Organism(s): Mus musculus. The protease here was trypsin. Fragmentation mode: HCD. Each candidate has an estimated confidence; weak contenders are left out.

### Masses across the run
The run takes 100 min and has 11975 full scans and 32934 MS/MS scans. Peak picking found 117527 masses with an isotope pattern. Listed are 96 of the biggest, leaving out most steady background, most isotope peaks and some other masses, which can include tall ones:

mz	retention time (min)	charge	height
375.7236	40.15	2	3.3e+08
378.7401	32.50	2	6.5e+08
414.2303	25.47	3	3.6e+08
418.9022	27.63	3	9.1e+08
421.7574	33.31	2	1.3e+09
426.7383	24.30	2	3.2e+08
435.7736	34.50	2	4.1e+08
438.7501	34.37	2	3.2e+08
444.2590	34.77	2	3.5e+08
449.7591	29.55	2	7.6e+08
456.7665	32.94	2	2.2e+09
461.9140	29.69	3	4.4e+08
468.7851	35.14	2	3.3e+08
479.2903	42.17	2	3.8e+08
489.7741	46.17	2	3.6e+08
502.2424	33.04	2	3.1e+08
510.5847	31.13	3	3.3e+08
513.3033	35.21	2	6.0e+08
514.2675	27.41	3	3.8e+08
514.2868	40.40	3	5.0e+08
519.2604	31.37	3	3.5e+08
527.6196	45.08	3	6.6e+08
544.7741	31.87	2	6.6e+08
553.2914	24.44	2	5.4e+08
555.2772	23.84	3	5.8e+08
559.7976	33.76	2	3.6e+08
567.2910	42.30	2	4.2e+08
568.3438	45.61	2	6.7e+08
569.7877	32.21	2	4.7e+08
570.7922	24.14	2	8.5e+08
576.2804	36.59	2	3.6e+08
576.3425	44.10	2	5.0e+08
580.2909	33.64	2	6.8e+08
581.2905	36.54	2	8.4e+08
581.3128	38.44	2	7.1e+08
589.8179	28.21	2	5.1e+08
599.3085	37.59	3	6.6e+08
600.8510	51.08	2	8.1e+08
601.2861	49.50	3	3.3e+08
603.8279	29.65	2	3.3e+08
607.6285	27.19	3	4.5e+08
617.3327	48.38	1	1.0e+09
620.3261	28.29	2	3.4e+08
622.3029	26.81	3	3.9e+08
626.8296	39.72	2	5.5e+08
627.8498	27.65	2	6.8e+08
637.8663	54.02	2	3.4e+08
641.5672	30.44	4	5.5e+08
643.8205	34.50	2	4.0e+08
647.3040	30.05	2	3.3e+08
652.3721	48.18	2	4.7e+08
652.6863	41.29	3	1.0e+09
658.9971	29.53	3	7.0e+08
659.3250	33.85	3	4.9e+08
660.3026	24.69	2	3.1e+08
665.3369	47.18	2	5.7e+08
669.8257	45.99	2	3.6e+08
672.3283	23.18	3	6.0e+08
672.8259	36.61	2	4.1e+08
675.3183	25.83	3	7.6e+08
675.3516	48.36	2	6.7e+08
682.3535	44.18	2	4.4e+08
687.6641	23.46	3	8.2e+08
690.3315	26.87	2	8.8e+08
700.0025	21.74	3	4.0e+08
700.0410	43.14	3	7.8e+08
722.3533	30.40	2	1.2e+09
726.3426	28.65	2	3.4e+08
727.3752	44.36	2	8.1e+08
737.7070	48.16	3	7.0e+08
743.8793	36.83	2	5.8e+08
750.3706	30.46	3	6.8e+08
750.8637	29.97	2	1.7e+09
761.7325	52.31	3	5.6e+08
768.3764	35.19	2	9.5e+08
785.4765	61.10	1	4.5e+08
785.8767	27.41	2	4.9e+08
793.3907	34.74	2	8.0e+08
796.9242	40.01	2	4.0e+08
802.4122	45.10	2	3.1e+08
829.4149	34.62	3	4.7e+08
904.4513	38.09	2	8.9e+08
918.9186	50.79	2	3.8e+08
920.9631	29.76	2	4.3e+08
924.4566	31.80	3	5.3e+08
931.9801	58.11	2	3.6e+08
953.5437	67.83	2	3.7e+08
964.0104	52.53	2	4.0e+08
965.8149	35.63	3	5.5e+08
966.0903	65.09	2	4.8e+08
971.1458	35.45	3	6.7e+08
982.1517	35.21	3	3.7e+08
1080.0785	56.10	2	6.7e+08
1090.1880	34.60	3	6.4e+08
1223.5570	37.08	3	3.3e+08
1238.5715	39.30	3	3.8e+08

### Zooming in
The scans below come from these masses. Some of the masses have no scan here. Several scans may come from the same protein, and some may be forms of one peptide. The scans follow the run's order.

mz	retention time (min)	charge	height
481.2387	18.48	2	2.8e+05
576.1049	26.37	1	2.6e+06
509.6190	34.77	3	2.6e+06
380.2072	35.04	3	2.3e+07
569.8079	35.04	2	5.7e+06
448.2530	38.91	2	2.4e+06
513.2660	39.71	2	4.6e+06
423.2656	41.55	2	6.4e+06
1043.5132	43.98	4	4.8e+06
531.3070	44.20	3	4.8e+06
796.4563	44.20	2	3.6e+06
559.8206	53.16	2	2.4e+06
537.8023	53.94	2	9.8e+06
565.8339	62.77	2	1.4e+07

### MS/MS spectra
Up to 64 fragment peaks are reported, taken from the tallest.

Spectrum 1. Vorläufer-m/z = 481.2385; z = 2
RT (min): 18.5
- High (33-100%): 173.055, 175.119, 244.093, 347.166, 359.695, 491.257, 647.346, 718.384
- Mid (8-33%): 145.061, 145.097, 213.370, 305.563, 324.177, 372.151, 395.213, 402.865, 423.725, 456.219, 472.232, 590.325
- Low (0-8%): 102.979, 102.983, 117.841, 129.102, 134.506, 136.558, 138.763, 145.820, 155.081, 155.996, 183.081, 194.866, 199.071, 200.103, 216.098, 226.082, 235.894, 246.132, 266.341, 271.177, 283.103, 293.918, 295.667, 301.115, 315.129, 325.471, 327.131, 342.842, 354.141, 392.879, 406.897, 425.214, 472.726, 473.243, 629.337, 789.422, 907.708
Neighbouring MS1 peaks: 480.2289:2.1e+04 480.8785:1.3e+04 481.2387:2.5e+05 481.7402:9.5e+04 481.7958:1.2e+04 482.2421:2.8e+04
Best candidate: GEGAGSAVASR (toss-up)
Protein: Uncharacterized protein (A330041J22Rik, Q8CA76), if the peptide is right
Ion assignments: int(GS) (145.06), y1 (175.12), a3 (216.10), b3-H2O (226.08), b3 (244.09), y6^2 (295.67), b4 (315.13), y7^2 (324.18), b5-H2O (354.14), y8^2 (359.70), b5 (372.15), parent-H2O^2 (472.23), parent-NH3^2 (472.73), y6 (590.33), y7-H2O (629.34), y7 (647.35), y8 (718.38)

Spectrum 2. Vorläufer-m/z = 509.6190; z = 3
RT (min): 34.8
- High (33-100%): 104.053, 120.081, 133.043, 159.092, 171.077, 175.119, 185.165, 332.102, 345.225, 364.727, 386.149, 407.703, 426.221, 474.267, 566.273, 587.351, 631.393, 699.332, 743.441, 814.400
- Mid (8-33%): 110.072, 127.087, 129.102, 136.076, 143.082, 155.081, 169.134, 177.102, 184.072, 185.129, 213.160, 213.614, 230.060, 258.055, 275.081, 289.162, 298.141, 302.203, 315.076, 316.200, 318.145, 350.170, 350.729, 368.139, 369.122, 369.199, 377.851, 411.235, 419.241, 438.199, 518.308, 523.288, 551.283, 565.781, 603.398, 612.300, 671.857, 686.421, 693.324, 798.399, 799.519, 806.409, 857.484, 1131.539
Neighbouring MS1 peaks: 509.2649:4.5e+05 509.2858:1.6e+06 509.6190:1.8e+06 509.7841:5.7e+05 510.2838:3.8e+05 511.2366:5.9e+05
Best candidate: YVRVLPVSWHNR picked at isotope +1 (near certain)
Protein: Lactadherin (Mfge8, P21956)
Ion assignments: H immonium (110.07), Y immonium (136.08), W immonium (159.09), y1 (175.12), y3^2 (213.61), y2 (289.16), y4-NH3^2 (298.14), b5^2 (316.20), y5^2 (350.17), b6^2 (364.73), b3 (419.24), y3 (426.22), b4 (518.31), a5 (603.40), y4 (612.30), b5 (631.39), y5 (699.33), y6 (798.40)

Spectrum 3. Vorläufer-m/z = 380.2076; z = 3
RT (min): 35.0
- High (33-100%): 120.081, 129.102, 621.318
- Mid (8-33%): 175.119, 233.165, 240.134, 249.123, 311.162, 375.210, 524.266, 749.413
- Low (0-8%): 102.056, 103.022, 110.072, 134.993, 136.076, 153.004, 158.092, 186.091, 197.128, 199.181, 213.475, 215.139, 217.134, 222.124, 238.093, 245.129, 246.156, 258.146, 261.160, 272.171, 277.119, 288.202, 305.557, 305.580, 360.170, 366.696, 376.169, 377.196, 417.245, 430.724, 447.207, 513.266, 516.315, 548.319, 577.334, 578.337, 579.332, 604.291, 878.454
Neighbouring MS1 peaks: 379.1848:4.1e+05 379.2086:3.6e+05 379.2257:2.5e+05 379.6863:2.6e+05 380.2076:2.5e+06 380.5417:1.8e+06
Best candidate: IFEKPFMAR (near certain)
Protein: Lactadherin (Mfge8, P21956)
Ion assignments: E immonium (102.06), F immonium (120.08), y1-NH3 (158.09), y1 (175.12), int(PF-CO) (217.13), a2 (233.17), int(EK-H2O) (240.13), int(PF) (245.13), y2 (246.16), int(FE-CO) (249.12), int(EK) (258.15), b2 (261.16), int(FE) (277.12), y5^2 (311.16), y3-NH3 (360.17), y6-NH3^2 (366.70), y6^2 (375.21), int(PFM) (376.17), y3 (377.20), y7-H2O^2 (430.72), int(PFMA) (447.21), y8^2 (513.27), y4 (524.27), y5-NH3 (604.29), y5 (621.32), y6 (749.41), y7 (878.45)

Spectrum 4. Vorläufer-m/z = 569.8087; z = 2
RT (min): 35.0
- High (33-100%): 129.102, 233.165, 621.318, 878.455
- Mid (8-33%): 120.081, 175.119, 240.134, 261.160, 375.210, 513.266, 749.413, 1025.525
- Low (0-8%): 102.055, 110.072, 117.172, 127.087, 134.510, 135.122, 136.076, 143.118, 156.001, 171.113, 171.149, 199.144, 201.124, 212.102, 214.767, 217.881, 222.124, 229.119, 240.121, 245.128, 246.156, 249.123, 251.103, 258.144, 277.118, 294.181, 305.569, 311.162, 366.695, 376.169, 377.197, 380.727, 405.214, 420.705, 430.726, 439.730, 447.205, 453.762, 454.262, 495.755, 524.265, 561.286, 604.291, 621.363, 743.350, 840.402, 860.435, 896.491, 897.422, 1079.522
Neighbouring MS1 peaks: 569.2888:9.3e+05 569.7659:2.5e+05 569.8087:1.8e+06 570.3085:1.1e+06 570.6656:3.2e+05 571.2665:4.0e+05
Same neutral mass as scan 3, in a different charge state and at about the same time. Shared peaks include scan 3's y3, y4, y5, y5^2, y6, y6^2, y7 and y8^2.
Best candidate: IFEKPFMAR (near certain)
Protein: Lactadherin (Mfge8, P21956)
Ion assignments: E immonium (102.06), F immonium (120.08), y1 (175.12), a2 (233.17), int(EK-H2O) (240.13), int(PF) (245.13), y2 (246.16), int(FE-CO) (249.12), int(EK) (258.14), b2 (261.16), int(FE) (277.12), y5^2 (311.16), y6-NH3^2 (366.70), y6^2 (375.21), int(PFM) (376.17), y3 (377.20), int(FEK) (405.21), y7-H2O^2 (430.73), y7^2 (439.73), int(PFMA) (447.21), y8^2 (513.27), y4 (524.27), y5-NH3 (604.29), y5 (621.32), y6 (749.41), y7 (878.46), y8 (1025.53)

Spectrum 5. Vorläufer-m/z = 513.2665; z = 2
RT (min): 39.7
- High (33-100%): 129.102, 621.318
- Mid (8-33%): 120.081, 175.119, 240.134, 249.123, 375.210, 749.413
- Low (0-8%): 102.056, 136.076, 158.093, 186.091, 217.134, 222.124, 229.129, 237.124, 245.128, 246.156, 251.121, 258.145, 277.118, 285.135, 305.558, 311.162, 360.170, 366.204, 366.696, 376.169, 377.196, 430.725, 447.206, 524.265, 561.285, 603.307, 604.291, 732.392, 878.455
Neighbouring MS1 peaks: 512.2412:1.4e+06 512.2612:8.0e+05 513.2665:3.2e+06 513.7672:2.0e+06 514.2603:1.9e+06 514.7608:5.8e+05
Compared with scan 3, this peptide measures about 113.08 Da lighter. Recurring here: that scan's y2, y3, y4, y5, y5^2, y6, y6^2 and y7.
Best candidate: FEKPFMAR (near certain)
Protein: Lactadherin (Mfge8, P21956)
Ion assignments: E immonium (102.06), F immonium (120.08), y1-NH3 (158.09), y1 (175.12), int(PF-CO) (217.13), y2-NH3 (229.13), int(EK-H2O) (240.13), int(PF) (245.13), y2 (246.16), a2 (249.12), int(EK) (258.15), b2 (277.12), y5^2 (311.16), y3-NH3 (360.17), y6-NH3^2 (366.70), y6^2 (375.21), int(PFM) (376.17), y3 (377.20), y7-H2O^2 (430.73), int(PFMA) (447.21), y4 (524.27), y5-NH3 (604.29), y5 (621.32), y6-NH3 (732.39), y6 (749.41), y7 (878.46)

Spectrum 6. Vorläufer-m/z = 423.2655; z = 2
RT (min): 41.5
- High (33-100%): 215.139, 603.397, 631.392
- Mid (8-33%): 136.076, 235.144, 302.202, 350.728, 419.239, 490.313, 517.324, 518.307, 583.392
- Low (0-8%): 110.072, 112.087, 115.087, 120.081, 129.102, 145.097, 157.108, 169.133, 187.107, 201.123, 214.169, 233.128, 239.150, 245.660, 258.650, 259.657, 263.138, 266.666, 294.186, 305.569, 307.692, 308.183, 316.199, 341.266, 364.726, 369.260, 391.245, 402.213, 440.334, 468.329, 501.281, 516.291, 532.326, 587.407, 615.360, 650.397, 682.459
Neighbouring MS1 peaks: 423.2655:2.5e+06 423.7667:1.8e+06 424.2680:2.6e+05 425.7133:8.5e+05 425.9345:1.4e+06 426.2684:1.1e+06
Best candidate: YVRVLPV (near certain)
Protein: Lactadherin (Mfge8, P21956)
Ion assignments: R-NH3 immonium (112.09), Y immonium (136.08), y2 (215.14), a2 (235.14), b4^2 (259.66), b2 (263.14), b5^2 (316.20), b6^2 (364.73), int(RVL) (369.26), a3 (391.25), b3-NH3 (402.21), b3 (419.24), int(VRVL) (468.33), a4 (490.31), b4-NH3 (501.28), b4 (518.31), y5 (583.39), a5 (603.40), b5 (631.39), y6 (682.46)

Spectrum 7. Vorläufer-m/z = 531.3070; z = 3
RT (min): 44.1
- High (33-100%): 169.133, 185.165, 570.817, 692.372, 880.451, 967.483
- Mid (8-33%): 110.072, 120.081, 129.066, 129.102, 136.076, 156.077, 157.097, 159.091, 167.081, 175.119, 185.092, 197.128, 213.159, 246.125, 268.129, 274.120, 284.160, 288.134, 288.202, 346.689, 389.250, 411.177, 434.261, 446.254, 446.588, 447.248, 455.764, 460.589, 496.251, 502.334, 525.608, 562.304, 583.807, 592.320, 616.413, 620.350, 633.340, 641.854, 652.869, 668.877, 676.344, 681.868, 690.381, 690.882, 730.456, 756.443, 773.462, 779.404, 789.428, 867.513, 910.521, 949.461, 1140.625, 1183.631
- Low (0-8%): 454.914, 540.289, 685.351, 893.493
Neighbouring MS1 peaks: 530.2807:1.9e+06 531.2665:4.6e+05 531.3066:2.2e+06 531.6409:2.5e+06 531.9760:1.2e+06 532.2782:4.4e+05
Best candidate: VLPVSWHNR(cit)ITLR (very likely)
Protein: Lactadherin (Mfge8, P21956)
Ion assignments: H immonium (110.07), W immonium (159.09), y1 (175.12), a2 (185.17), b2 (213.16), int(PVS) (284.16), y2 (288.20), y3 (389.25), int(SWH) (411.18), y7-NH3^2 (447.25), y7^2 (455.76), y11^3 (460.59), y4 (502.33), y8-NH3^2 (540.29), y9-NH3^2 (583.81), y9^2 (592.32), y10-NH3^2 (633.34), y10^2 (641.85), y11-NH3^2 (681.87), y11^2 (690.38), y11^2 isotope (690.88), y6 (773.46), y7-NH3 (893.49), y7 (910.52), y9 (1183.63)

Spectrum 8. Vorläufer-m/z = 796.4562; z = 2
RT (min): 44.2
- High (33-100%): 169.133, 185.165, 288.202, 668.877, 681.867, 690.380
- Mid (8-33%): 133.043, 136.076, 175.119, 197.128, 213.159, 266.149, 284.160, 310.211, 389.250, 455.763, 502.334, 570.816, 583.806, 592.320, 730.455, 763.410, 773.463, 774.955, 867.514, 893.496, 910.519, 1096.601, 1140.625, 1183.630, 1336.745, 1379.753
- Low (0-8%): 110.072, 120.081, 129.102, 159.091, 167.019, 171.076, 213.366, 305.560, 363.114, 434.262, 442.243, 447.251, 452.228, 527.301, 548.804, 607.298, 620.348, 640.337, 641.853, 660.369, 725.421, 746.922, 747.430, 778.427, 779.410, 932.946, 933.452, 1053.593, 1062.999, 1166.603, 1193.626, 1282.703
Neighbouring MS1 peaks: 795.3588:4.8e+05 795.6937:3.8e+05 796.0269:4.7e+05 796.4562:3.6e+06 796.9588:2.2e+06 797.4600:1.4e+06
Same neutral mass as scan 7, at another charge and at about the same time. Recurring here: scan 7's y4, y6, y7, y7^2, y9, y9^2, y10^2 and y11^2.
Best candidate: VLPVSWHNR(cit)ITLR (very likely)
Protein: Lactadherin (Mfge8, P21956)
Ion assignments: H immonium (110.07), W immonium (159.09), int(PV-CO) (169.13), y1 (175.12), a2 (185.17), int(PV) (197.13), b2 (213.16), int(PVS-H2O) (266.15), int(PVS) (284.16), y2 (288.20), b3 (310.21), y3 (389.25), y7-NH3^2 (447.25), y7^2 (455.76), y4 (502.33), y8^2 (548.80), y9-NH3^2 (583.81), y9^2 (592.32), int(PVSWH) (607.30), y10^2 (641.85), y11-NH3^2 (681.87), y11^2 (690.38), y12^2 (746.92), y6 (773.46), y7-NH3 (893.50), y7 (910.52), y8 (1096.60), y9-NH3 (1166.60), y9 (1183.63), y10 (1282.70), y11 (1379.75)

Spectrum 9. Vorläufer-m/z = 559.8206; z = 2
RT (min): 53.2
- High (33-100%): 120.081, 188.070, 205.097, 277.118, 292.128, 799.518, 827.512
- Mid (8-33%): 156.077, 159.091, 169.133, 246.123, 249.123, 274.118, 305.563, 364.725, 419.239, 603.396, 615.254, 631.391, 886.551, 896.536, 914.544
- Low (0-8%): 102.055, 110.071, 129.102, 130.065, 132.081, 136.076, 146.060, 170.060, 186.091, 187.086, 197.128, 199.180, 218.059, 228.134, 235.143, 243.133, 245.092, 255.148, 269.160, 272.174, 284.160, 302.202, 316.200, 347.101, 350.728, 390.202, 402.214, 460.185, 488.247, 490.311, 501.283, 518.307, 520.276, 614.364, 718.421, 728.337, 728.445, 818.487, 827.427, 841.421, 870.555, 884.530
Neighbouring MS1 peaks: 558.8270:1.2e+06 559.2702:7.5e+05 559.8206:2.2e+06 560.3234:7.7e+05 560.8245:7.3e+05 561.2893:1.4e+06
Against scan 6, the neutral mass is about 273.11 Da heavier. The peaks in common include that scan's b3, b4, b5, b5^2 and b6^2. Moved by the same mass: scan 6's y2 to 488.25 (y4 here).
Best candidate: YVRVLPVSW (near certain)
Protein: Lactadherin (Mfge8, P21956)
Ion assignments: Y immonium (136.08), W immonium (159.09), int(PV-CO) (169.13), y1-H2O (187.09), int(PV) (197.13), y1 (205.10), a2 (235.14), y2-H2O (274.12), int(PVS) (284.16), y2 (292.13), b5^2 (316.20), b6^2 (364.73), b3-NH3 (402.21), b3 (419.24), y4 (488.25), a4 (490.31), b4-NH3 (501.28), b4 (518.31), a5 (603.40), b5-NH3 (614.36), b5 (631.39), b6 (728.45), a7 (799.52), b7 (827.51), a8 (886.55), b8-H2O (896.54), b8 (914.54)

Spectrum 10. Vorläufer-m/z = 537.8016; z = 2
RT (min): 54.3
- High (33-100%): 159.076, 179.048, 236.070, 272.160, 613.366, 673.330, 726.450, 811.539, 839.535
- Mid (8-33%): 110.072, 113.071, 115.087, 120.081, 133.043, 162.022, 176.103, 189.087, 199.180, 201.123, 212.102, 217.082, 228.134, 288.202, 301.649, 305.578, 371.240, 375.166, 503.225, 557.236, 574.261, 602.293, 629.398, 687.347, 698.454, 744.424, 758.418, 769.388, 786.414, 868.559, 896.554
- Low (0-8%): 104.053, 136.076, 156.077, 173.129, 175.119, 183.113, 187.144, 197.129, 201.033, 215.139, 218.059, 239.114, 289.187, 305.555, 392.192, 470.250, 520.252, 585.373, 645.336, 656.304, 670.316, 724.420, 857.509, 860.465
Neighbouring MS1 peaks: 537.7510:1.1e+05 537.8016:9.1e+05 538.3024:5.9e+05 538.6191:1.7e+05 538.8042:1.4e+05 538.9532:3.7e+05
Best candidate: TLRLELLGC(cam) (near certain)
Protein: Lactadherin (Mfge8, P21956)
Ion assignments: C(cam) immonium (133.04), y1 (179.05), a2 (187.14), b2-H2O (197.13), b2 (215.14), y2-H2O (218.06), y2 (236.07), b3 (371.24), a5 (585.37), b5 (613.37), a6 (698.45), b6 (726.45), a7 (811.54), b7 (839.54), y7 (860.47), a8 (868.56), b8 (896.55)

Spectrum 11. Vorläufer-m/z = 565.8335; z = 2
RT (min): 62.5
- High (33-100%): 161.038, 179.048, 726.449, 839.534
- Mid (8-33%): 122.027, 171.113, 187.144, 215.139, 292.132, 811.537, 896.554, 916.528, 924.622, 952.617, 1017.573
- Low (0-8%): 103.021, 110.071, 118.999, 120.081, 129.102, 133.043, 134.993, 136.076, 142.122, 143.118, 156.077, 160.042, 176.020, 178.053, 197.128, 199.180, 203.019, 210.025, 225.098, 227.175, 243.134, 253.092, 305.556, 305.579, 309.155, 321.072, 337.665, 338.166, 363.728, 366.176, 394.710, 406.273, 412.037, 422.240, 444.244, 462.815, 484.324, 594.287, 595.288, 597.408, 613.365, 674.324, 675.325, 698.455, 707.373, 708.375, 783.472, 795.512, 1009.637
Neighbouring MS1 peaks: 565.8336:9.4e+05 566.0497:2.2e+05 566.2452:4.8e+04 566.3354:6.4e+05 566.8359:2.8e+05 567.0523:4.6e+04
Relative to scan 10, the neutral mass is about 56.06 Da heavier. Moved by the same mass: that scan's b8 to 952.62, y2 to 292.13 (y3 here), y7 to 916.53 (y8 here).
Best candidate: ITLRLELLGC (near certain)
Protein: Lactadherin (Mfge8, P21956)
Ion assignments: y1 (122.03), int(LG-CO) (143.12), y2-H2O (161.04), int(LG) (171.11), y2 (179.05), a2 (187.14), b2-H2O (197.13), int(LL-CO) (199.18), b2 (215.14), int(LL) (227.18), int(LE) (243.13), y3 (292.13), b6^2 (363.73), b4 (484.32), b5 (597.41), a6 (698.46), b6 (726.45), a7 (811.54), b7 (839.53), y8 (916.53), a8 (924.62), b8 (952.62), b9 (1009.64), y9 (1017.57)

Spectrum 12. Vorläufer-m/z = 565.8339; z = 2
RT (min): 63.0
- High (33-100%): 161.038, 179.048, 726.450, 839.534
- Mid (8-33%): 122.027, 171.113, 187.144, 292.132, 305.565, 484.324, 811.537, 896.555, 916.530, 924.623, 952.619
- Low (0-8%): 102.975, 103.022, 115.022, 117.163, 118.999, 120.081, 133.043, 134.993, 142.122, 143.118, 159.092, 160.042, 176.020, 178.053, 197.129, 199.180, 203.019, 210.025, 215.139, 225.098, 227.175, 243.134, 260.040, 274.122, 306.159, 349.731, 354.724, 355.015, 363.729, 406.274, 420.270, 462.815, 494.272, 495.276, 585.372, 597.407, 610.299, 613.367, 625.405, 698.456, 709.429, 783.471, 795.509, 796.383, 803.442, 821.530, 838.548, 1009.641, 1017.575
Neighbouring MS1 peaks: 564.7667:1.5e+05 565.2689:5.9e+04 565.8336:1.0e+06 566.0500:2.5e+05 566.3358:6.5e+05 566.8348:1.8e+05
Same precursor as scan 11 and at about the same time. Shared peaks include scan 11's b7, b8, b9, y1, y2, y3, y8 and y9.
Best candidate: ITLRLELLGC (near certain)
Protein: Lactadherin (Mfge8, P21956)
Ion assignments: y1 (122.03), int(LG-CO) (143.12), y2-H2O (161.04), int(LG) (171.11), y2 (179.05), a2 (187.14), b2-H2O (197.13), int(LL-CO) (199.18), b2 (215.14), int(LL) (227.18), int(LE) (243.13), y3-H2O (274.12), y3 (292.13), b6-H2O^2 (354.72), b6^2 (363.73), b7^2 (420.27), b4 (484.32), b5 (597.41), a6 (698.46), b6-NH3 (709.43), b6 (726.45), y7 (803.44), a7 (811.54), b7-H2O (821.53), b7 (839.53), y8 (916.53), a8 (924.62), b8 (952.62), b9 (1009.64), y9 (1017.58)

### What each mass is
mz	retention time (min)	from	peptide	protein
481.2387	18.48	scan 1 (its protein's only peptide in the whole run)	GEGAGSAVASR (only a guess)	Uncharacterized protein (Q8CA76), if the peptide is right (rests on one peptide)
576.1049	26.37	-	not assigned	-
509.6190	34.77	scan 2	YVRVLPVSWHNR picked at isotope +1	Mfge8
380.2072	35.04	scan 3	IFEKPFMAR	Mfge8
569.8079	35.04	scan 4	IFEKPFMAR	Mfge8
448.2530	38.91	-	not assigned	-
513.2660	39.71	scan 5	FEKPFMAR	Mfge8
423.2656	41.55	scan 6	YVRVLPV	Mfge8
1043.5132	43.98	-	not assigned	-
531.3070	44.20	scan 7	VLPVSWHNR(cit)ITLR	Mfge8
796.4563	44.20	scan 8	VLPVSWHNR(cit)ITLR	Mfge8
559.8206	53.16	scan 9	YVRVLPVSW	Mfge8
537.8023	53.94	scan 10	TLRLELLGC(cam)	Mfge8
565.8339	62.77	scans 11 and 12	ITLRLELLGC	Mfge8

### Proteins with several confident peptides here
- Scans 2, 3, 4, 5, 6, 7, 8, 9, 10, 11 and 12: 8 peptides of Lactadherin (Mfge8, P21956). These scans cover residues 433-463 of its 463 residues.